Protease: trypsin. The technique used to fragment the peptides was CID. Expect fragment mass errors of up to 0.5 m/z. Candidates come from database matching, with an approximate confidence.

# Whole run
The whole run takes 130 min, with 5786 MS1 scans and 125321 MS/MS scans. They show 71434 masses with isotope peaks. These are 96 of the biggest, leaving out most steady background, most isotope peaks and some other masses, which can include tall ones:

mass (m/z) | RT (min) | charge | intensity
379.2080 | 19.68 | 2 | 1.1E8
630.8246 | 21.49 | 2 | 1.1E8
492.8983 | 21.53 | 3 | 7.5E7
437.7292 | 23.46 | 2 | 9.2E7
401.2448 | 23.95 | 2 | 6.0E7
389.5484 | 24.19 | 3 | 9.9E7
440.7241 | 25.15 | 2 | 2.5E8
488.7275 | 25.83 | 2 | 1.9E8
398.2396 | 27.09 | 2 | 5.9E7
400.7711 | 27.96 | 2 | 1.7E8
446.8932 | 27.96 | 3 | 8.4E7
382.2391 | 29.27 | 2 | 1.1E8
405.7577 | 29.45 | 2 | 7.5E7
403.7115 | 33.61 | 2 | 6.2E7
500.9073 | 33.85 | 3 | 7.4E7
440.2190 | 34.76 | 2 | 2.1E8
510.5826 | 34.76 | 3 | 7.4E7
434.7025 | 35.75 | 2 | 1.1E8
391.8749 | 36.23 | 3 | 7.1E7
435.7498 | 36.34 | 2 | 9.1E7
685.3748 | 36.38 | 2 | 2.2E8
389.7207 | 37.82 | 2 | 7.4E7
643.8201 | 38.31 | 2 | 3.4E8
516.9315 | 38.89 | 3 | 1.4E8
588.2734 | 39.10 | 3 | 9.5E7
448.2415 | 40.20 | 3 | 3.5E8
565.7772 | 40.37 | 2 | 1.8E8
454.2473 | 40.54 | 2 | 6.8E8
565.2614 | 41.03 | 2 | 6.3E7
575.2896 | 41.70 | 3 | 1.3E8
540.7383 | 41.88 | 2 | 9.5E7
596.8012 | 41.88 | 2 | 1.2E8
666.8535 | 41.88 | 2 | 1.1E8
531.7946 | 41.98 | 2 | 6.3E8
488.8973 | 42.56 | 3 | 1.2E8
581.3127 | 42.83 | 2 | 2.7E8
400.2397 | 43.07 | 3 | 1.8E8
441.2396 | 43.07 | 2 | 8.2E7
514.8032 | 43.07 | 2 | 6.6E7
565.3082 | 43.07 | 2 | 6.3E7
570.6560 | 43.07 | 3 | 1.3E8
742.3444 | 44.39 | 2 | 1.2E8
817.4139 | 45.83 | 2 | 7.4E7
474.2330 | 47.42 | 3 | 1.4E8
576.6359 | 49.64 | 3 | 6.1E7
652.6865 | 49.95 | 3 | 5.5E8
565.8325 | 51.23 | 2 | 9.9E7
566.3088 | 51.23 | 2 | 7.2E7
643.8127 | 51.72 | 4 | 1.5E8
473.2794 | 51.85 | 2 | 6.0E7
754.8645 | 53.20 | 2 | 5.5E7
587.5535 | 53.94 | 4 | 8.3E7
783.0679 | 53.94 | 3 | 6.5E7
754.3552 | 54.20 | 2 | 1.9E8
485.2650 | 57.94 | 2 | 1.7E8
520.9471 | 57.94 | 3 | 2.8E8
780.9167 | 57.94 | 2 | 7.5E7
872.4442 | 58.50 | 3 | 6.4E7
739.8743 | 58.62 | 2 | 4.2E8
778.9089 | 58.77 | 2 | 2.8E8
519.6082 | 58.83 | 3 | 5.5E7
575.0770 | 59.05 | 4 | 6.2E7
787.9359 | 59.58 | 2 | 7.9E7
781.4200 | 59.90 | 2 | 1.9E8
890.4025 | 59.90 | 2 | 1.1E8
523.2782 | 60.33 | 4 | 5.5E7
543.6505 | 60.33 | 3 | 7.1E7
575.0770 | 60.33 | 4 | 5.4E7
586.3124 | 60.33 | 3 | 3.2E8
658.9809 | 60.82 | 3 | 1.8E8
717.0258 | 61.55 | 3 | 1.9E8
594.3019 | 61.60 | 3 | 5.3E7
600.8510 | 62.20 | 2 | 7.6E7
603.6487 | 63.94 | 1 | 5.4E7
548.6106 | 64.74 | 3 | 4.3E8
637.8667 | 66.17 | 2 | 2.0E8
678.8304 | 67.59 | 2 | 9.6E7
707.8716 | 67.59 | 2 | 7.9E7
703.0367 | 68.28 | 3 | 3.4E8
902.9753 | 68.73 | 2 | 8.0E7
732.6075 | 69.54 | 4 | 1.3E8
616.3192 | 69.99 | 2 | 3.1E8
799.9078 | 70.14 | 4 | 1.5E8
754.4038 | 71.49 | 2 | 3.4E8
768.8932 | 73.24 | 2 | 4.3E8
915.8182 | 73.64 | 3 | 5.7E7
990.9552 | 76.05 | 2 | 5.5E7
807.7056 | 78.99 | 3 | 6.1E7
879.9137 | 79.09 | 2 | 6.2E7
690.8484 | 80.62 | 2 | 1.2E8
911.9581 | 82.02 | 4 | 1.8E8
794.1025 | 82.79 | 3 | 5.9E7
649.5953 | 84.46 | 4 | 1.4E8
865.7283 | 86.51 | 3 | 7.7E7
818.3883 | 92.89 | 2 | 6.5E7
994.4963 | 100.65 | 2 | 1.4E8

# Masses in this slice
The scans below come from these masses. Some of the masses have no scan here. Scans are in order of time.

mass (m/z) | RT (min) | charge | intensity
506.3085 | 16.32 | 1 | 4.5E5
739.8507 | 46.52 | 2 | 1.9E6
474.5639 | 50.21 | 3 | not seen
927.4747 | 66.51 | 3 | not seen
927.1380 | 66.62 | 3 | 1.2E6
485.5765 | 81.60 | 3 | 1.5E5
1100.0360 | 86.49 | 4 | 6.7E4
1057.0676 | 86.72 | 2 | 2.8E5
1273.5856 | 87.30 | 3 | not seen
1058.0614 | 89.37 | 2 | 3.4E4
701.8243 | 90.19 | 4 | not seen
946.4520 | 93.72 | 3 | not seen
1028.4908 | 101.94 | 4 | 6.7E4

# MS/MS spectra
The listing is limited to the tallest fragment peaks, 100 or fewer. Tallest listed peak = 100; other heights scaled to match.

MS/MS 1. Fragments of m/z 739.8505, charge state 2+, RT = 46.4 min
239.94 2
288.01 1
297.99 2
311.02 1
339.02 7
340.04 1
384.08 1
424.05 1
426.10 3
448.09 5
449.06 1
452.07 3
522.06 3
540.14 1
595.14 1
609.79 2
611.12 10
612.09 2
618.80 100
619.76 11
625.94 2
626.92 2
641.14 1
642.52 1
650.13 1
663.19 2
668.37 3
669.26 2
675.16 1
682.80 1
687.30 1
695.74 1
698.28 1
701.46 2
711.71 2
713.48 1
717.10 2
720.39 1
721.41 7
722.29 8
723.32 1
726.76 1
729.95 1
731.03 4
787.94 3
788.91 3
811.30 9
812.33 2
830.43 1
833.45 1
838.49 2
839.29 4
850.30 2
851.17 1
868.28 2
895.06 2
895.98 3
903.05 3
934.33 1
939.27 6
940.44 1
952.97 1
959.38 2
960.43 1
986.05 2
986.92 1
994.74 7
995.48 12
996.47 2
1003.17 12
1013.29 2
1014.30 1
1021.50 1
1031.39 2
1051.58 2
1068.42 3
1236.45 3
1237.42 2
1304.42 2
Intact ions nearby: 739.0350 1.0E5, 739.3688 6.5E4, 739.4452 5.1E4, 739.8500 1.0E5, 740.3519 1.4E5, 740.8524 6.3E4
Leading candidate: ELPAEQAEYC[+57.0215]IR [99%]
Ion assignments: y3 = 448.09, y3 iso1 = 449.06, b5-H2O = 522.06, y10-H2O 2+ = 609.79, y4 = 611.12, y4 iso1 = 612.09, y10 2+ = 618.80, b6 = 668.37, b7-NH3 or y5-H2O = 722.29, y6 = 811.30, y6 iso1 = 812.33, b8-H2O = 850.30, b8-H2O iso1 = 851.17, b8 = 868.28, y7 = 939.27, y7 iso1 = 940.44, b9-H2O = 1013.29, y8 = 1068.42, y10 = 1236.45, y10 iso1 = 1237.42

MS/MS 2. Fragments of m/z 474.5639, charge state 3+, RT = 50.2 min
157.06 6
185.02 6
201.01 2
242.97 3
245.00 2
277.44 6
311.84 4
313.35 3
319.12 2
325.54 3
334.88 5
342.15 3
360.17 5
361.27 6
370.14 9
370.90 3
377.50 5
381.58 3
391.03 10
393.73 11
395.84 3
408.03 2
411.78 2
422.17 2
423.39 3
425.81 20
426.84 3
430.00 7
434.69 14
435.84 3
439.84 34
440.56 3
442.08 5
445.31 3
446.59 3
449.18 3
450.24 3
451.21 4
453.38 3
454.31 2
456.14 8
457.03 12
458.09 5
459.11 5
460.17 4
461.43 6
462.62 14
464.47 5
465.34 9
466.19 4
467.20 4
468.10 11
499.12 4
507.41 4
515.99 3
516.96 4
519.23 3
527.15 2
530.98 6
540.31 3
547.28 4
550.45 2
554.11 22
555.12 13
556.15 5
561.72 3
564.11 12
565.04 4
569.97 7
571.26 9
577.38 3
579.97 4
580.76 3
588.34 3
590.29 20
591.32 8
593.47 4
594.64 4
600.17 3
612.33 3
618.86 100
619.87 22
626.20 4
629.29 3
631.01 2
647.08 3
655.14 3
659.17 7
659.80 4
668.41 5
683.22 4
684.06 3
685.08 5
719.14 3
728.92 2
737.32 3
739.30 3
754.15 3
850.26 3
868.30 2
Compared with scan 1, the neutral mass is about 57.02 Da lighter. Shared peaks include that scan's b6. Shifted by that mass, divided by the ion's charge: that scan's y3 to 391.03, y4 to 554.11, y10 2+ to 590.29.
Leading candidate: ELPAEQAEYCIR [75%]
Ion assignments: b7 2+ = 370.14, y3 = 391.03, b8-H2O 2+ = 425.81, b8 2+ = 434.69, b5 = 540.31, y4 = 554.11, y10 2+ = 590.29, b6 = 668.41, b7 = 739.30

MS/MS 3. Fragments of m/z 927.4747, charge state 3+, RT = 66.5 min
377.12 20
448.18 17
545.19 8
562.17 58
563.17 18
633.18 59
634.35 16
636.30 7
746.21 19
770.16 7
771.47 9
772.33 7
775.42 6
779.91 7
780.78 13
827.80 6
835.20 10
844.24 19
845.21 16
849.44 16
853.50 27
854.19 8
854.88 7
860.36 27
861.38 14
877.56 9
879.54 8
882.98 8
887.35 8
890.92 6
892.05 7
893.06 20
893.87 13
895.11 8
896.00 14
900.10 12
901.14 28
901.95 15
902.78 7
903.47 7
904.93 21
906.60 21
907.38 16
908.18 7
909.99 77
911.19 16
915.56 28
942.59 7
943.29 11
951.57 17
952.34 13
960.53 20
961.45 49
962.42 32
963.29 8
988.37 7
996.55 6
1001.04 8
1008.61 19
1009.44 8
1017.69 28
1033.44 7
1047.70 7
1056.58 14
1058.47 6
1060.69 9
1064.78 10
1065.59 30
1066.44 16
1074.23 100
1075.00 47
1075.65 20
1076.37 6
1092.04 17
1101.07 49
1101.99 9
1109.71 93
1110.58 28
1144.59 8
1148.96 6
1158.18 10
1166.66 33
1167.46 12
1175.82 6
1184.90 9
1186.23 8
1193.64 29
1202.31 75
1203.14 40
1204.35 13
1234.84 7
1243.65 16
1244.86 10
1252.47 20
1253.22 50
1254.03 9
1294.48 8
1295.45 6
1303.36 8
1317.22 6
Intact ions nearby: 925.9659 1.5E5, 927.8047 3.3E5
Leading candidate: FAAEHTIFASNTSSLQITNIANATTR isolated at M+1 [90%]
Ion assignments: y3 = 377.12, y4 = 448.18, y5-NH3 = 545.19, y5 = 562.17, y5 iso1 = 563.17, y6 = 633.18, y6 iso1 = 634.35, y7 = 746.21, b7 = 770.16, y8 = 860.36, y8 iso1 = 861.38, b17 2+ = 909.99, b18-H2O 2+ = 951.57, b18 2+ = 960.53, y9 = 961.45, y9 iso1 = 962.42, b9 = 988.37, b19-H2O 2+ = 1008.61, b19 2+ = 1017.69, y10-H2O = 1056.58, b20 2+ = 1074.23, b21 2+ = 1109.71, b22 2+ = 1166.66, b23 2+ or y11 = 1202.31, b24-H2O 2+ = 1243.65, b24 2+ = 1252.47

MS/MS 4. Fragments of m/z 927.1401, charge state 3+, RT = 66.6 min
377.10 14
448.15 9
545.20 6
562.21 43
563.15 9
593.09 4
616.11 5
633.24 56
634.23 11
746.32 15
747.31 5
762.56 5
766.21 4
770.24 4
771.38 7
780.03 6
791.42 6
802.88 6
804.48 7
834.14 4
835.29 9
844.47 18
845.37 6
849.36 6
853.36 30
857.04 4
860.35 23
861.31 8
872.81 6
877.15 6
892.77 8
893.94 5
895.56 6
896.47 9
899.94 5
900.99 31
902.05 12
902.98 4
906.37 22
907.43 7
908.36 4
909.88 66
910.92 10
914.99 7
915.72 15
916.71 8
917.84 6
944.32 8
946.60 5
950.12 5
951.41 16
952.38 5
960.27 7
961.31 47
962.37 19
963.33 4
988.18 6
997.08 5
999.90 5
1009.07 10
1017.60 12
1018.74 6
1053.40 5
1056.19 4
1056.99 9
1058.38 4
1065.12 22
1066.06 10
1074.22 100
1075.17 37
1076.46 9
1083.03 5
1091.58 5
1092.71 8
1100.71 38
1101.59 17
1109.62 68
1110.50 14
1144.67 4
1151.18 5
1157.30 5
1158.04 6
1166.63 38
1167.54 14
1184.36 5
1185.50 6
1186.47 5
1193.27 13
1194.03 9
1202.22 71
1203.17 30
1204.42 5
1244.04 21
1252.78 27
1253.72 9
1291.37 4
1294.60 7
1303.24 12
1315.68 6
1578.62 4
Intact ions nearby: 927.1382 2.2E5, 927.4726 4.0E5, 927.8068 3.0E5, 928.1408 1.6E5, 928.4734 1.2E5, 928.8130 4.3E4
Leading candidate: FAAEHTIFASNTSSLQITNIANATTR [99%]
Ion assignments: y3 = 377.10, y4 = 448.15, y5 = 562.21, y5 iso1 = 563.15, y6 = 633.24, y6 iso1 = 634.23, y7 = 746.32, y7 iso1 = 747.31, b7 = 770.24, b16 2+ or y16 2+ = 853.36, y8 = 860.35, y8 iso1 = 861.31, y17 2+ = 896.47, b17-H2O 2+ = 900.99, b17 2+ = 909.88, y9-NH3 = 944.32, b18-H2O 2+ = 951.41, y9 = 961.31, y9 iso1 = 962.37, b19 2+ = 1017.60, b20-H2O 2+ = 1065.12, b20 2+ or y10 = 1074.22, b21-H2O 2+ = 1100.71, b21 2+ = 1109.62, b22 2+ = 1166.63, y11-NH3 = 1185.50, y11-NH3 iso1 = 1186.47, b23 2+ = 1202.22, b24-NH3 2+ or b24-H2O 2+ = 1244.04, b24 2+ = 1252.78, b25 2+ = 1303.24, y12 = 1315.68

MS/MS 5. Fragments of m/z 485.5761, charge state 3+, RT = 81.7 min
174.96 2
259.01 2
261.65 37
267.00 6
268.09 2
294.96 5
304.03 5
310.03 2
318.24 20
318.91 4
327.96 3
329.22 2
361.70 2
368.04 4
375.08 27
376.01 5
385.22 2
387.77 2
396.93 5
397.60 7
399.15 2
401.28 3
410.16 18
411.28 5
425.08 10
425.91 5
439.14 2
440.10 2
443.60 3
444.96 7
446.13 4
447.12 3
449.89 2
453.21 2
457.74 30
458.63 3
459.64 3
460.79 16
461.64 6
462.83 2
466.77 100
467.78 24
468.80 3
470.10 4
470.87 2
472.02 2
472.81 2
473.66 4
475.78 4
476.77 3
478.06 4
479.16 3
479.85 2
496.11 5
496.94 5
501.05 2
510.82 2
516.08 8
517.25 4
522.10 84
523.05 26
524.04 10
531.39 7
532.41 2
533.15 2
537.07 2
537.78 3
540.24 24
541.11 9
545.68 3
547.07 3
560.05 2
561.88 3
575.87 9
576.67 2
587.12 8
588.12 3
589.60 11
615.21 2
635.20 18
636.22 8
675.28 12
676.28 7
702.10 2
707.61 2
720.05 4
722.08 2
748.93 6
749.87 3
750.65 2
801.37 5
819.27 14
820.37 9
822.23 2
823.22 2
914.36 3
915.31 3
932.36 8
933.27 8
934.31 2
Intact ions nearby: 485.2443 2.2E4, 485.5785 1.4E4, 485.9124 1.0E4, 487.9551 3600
Leading candidate: MEVYLPSLPM[+15.9949]MK [70%]; else MEVYLPSLPMM[+15.9949]K [25%]
The peaks do not settle the modification site.
Ion assignments, taking the likeliest candidate: y4 2+ = 261.65, y5 2+ = 318.24, y7 2+ = 410.16, y3 = 425.08, y8-H2O 2+ = 457.74, y8 2+ = 466.77, y4 = 522.10, y5 = 635.20, y7 = 819.27, y8 = 932.36

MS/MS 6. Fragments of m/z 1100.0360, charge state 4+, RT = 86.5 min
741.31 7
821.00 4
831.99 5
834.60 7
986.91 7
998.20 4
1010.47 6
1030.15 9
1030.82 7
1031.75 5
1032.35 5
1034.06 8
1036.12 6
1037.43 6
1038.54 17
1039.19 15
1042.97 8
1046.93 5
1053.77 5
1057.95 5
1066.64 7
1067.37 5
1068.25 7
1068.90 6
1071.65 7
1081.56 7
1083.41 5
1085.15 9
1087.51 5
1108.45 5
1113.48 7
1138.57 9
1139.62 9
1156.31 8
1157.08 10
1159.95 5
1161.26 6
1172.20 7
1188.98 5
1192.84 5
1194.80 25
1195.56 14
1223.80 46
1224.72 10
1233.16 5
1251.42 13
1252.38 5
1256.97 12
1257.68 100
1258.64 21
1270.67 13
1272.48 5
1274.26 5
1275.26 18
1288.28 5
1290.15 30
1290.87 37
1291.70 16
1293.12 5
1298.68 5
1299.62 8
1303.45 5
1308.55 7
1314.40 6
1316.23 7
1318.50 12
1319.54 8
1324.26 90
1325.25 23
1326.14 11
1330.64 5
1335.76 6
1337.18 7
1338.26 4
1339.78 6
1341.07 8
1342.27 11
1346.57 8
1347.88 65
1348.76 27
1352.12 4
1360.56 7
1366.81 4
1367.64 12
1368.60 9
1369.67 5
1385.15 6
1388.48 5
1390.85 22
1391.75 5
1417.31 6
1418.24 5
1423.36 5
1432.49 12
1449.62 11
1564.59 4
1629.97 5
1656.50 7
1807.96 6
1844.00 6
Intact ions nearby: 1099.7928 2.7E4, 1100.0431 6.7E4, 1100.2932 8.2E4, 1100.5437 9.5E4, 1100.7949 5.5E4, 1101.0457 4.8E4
Leading candidate: LNQATVTSNRPGLFYGQC[+57.0215]SEIC[+57.0215]GSN[+0.9840]HSFMPIVLEMVPLK isolated at M+1 [45%]
Ion assignments: b19-H2O 2+ = 1039.19, y10 = 1138.57, y31 3+ or y21 2+ = 1194.80, y32 3+ = 1223.80, y33 3+ = 1257.68, b34 3+ = 1270.67, y22 2+ = 1275.26, y34 3+ = 1290.15, y35 3+ = 1324.26, y36 3+ = 1347.88, y24 2+ = 1367.64, y25 2+ = 1449.62, y29 2+ = 1656.50

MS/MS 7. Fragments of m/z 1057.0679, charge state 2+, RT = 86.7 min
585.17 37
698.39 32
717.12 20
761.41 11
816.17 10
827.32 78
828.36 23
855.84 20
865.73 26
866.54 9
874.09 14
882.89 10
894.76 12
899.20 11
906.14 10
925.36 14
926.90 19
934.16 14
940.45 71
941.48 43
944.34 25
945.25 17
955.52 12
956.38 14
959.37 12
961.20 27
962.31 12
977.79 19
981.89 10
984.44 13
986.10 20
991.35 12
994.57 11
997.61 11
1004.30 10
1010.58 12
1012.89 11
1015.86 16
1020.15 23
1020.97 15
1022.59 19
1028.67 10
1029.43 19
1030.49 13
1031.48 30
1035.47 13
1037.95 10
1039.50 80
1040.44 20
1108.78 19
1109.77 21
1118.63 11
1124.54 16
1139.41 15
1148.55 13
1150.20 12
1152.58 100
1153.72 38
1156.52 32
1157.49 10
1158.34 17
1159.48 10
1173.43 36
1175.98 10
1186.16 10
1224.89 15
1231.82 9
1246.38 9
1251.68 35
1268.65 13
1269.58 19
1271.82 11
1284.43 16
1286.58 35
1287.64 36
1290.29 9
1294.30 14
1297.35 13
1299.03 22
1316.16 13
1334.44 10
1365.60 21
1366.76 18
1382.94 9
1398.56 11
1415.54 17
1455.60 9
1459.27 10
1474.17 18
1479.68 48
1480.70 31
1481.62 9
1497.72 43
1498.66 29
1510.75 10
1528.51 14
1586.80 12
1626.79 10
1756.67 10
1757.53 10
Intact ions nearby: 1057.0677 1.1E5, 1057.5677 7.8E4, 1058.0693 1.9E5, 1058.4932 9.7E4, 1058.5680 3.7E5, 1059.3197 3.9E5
Leading candidate: SDFNGLNNVLVIELGGNPLK [99%]
Ion assignments: y6 = 585.17, y7 = 698.39, y8 = 827.32, y8 iso1 = 828.36, y9 = 940.45, y9 iso1 = 941.48, b9-NH3 = 944.34, b9-NH3 iso1 = 945.25, b9 = 961.20, b9 iso1 = 962.31, y10 = 1039.50, y10 iso1 = 1040.44, y11 = 1152.58, y11 iso1 = 1153.72, b11 = 1173.43, y12 = 1251.68, b12 = 1286.58, b12 iso1 = 1287.64, y13 = 1365.60, y13 iso1 = 1366.76, b13-NH3 = 1398.56, b13 = 1415.54, y14 = 1479.68, y14 iso1 = 1480.70, b14-H2O = 1510.75, b17 = 1756.67, b17 iso1 = 1757.53

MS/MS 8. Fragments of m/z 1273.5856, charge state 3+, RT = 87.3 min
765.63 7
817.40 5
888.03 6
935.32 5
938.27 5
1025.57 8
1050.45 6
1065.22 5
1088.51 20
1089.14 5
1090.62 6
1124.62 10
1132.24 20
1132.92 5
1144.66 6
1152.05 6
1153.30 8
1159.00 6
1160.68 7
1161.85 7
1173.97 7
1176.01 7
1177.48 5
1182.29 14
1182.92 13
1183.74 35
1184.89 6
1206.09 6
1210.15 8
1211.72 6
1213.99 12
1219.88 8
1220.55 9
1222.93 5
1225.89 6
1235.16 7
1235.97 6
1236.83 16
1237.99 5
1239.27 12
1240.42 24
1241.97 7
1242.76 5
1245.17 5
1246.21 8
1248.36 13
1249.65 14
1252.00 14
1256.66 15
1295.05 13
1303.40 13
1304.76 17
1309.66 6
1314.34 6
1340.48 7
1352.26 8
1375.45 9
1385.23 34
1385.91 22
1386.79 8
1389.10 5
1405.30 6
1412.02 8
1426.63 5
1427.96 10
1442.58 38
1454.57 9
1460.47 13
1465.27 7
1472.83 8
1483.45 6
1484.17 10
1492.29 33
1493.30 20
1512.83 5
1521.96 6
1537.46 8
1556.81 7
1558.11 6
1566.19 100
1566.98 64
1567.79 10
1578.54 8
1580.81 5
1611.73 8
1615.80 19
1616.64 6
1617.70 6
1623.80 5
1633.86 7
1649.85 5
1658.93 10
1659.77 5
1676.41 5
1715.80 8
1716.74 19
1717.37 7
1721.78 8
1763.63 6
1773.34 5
Leading candidate: SGQNN[+0.9840]SVFTLYELTSGEDTEDEEFHGLDEATLLR isolated at M+1 [45%]; else SGQ[+0.9840]NNSVFTLYELTSGEDTEDEEFHGLDEATLLR isolated at M+1 [20%]; else SGQ[+0.9840]N[+0.9840]NSVFTLYELTSGEDTEDEEFHGLDEATLLR [5%]; else SGQN[+0.9840]N[+0.9840]SVFTLYELTSGEDTEDEEFHGLDEATLLR [5%]
Ion assignments, taking the likeliest candidate: y19 2+ = 1088.51, y10 = 1124.62, y20 2+ = 1132.24, y21 2+ or y31 3+ = 1182.92, y22 2+ = 1239.27, y23 2+ = 1303.40, y24 2+ = 1385.23, b13 = 1454.57, y26 2+ = 1492.29, y27 2+ = 1566.19, y29 2+ or b30 2+ = 1658.93, y30 2+ = 1716.74, y31 2+ = 1773.34

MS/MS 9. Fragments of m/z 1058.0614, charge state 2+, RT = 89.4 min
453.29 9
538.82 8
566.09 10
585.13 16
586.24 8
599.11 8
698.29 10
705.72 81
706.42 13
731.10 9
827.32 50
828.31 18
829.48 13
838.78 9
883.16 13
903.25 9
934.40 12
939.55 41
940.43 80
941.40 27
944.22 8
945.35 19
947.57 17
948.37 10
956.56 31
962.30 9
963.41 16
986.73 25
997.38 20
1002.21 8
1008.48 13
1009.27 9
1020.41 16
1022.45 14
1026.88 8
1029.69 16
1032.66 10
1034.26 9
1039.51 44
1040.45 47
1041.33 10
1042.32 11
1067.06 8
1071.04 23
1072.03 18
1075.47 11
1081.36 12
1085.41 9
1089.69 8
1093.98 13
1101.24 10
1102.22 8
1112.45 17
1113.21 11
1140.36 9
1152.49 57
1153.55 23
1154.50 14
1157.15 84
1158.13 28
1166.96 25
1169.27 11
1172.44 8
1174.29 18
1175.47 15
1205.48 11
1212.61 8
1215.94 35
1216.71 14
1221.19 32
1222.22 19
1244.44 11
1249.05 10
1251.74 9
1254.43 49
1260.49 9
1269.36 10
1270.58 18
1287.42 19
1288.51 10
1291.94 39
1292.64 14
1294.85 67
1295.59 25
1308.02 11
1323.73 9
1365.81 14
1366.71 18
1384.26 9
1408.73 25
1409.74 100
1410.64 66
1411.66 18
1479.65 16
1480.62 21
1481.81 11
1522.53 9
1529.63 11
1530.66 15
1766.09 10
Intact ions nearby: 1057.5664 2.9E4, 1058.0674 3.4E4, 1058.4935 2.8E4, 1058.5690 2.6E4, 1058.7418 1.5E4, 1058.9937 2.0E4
Leading candidate: SDFN[+0.9840]GLNNVLVIELGGNPLK isolated at M+1 [85%]; else SDFNGLNN[+0.9840]VLVIELGGNPLK isolated at M+1 [5%]
Ion assignments, taking the likeliest candidate: y6 = 585.13, y6 iso1 = 586.24, y7 = 698.29, b7-H2O = 731.10, y8 = 827.32, y8 iso1 = 828.31, y17 2+ = 883.16, a9 = 934.40, y9 = 940.43, y9 iso1 = 941.40, b9-H2O = 944.22, b9-NH3 = 945.35, y18 2+ = 956.56, b9 = 962.30, y10-NH3 = 1022.45, y10 = 1039.51, b10 = 1075.47, y11 = 1152.49, y11 iso1 = 1153.55, b11 = 1174.29, b11 iso1 = 1175.47, y12 = 1251.74, b12-NH3 = 1270.58, b12 = 1287.42, b12 iso1 = 1288.51, y13 = 1365.81, y14 = 1479.65, b14 = 1529.63

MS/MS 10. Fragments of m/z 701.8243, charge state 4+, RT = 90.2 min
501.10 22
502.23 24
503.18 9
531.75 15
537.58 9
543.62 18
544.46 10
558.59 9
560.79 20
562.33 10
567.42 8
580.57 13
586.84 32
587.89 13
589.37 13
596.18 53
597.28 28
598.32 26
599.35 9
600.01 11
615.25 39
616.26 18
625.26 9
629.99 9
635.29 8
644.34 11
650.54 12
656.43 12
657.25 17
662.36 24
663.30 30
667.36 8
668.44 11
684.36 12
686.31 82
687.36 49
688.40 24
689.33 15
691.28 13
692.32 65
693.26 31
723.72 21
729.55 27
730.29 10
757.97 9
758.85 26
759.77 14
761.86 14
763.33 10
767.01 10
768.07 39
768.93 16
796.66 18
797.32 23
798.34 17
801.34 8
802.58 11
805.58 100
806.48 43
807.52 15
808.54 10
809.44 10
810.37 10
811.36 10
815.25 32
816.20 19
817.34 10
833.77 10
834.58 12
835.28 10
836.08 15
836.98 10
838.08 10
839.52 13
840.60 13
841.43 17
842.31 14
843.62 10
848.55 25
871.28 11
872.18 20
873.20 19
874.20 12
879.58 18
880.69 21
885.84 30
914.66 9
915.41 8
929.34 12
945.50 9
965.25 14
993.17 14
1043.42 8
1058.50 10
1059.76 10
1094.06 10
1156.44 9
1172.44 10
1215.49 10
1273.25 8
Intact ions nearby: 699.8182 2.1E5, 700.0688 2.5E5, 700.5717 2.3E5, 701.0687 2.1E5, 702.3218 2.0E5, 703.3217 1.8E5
Leading candidate: EGYCFSEVLQNMCQIGSSNRNPVTK [99%]
Ion assignments: y11 2+ = 586.84, b12-H2O 2+ = 692.32, y14 2+ = 768.07, y8 or b8 = 915.41, y17 2+ or b17 2+ = 945.50, y19 2+ or y10 = 1059.76, b10 = 1156.44

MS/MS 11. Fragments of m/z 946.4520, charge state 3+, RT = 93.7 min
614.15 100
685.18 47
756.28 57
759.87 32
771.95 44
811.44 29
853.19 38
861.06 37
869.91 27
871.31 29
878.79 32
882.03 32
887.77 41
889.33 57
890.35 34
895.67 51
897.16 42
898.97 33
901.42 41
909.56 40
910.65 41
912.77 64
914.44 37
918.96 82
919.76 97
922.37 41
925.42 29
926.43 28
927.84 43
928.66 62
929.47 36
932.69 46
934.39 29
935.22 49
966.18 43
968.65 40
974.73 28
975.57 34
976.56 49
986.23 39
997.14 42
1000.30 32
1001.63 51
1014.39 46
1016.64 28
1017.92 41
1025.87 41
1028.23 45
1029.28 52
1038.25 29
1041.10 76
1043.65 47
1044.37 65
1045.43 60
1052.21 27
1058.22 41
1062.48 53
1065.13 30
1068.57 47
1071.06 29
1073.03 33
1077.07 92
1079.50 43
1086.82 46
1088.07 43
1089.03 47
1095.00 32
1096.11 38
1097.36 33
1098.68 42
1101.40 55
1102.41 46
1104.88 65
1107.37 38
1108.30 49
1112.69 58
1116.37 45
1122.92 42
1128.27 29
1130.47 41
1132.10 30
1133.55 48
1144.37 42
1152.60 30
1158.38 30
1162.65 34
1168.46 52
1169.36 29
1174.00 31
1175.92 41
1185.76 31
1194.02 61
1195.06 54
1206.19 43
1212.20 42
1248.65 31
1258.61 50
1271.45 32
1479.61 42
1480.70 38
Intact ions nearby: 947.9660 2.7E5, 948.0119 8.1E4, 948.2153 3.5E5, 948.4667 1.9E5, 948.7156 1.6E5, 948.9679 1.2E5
Leading candidate: ANFSNILENEFTVSGLTEDAAYEFR [90%]
Ion assignments: y4 = 614.15, y5 = 685.18, y6 = 756.28, y7 = 871.31, b8 = 889.33, b8 iso1 = 890.35, y17 2+ or b18-H2O 2+ = 974.73, y8 = 1000.30, b20 2+ = 1077.07, y19 2+ = 1096.11, y9 = 1101.40, y9 iso1 = 1102.41, b21 2+ = 1112.69, y20 2+ = 1152.60, b22 2+ = 1194.02, b23 2+ = 1258.61, y11 = 1271.45, b13 = 1479.61, b13 iso1 = 1480.70

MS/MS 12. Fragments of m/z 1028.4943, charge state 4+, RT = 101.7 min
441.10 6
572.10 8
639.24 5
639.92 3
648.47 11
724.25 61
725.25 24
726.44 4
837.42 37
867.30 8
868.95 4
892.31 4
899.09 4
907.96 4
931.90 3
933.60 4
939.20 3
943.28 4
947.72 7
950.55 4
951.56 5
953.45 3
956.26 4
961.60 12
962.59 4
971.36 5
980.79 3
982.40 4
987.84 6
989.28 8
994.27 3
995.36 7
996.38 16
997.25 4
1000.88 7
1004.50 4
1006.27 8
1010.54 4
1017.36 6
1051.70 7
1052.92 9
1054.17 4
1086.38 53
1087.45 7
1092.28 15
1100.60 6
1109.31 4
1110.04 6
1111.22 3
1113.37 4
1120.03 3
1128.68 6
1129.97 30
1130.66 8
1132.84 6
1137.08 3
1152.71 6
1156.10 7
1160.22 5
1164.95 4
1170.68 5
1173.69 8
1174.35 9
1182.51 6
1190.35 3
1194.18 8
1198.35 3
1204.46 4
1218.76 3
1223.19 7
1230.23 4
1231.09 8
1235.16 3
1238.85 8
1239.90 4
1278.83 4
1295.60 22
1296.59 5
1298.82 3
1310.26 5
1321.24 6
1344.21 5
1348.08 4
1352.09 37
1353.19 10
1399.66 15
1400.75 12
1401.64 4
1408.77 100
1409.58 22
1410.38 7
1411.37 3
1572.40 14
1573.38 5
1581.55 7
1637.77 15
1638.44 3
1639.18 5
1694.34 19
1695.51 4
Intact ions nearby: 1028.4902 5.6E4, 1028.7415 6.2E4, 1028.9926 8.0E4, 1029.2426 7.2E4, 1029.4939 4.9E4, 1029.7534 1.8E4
Leading candidate: KQGEEEEEEEEEEEEEILEENLLPFTIIPNPLAGR [90%]
Ion assignments: b5 = 572.10, y12 2+ = 648.47, y7 = 724.25, y7 iso1 = 725.25, y8 = 837.42, y9 = 950.55, b16 2+ = 996.38, b17 2+ = 1052.92, b19 2+ = 1174.35, y12 or b21 2+ = 1295.60, b22 2+ = 1352.09, b23-H2O 2+ = 1399.66, y13 = 1408.77, y13 iso1 = 1409.58, b27 2+ = 1637.77, b28 2+ = 1694.34

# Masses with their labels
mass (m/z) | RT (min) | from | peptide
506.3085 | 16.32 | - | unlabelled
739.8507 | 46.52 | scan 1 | ELPAEQAEYC[+57.0215]IR
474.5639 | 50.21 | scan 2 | ELPAEQAEYCIR (uncertain)
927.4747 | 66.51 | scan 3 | FAAEHTIFASNTSSLQITNIANATTR isolated at M+1
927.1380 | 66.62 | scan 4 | FAAEHTIFASNTSSLQITNIANATTR
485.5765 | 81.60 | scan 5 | MEVYLPSLPM[+15.9949]MK (site uncertain)
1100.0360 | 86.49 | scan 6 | LNQATVTSNRPGLFYGQC[+57.0215]SEIC[+57.0215]GSN[+0.9840]HSFMPIVLEMVPLK isolated at M+1 (only a guess)
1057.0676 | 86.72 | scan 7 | SDFNGLNNVLVIELGGNPLK
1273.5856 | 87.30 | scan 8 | SGQNN[+0.9840]SVFTLYELTSGEDTEDEEFHGLDEATLLR isolated at M+1 (only a guess)
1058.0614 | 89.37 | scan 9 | SDFN[+0.9840]GLNNVLVIELGGNPLK isolated at M+1
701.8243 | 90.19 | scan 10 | EGYCFSEVLQNMCQIGSSNRNPVTK
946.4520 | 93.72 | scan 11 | ANFSNILENEFTVSGLTEDAAYEFR
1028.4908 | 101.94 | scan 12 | KQGEEEEEEEEEEEEEILEENLLPFTIIPNPLAGR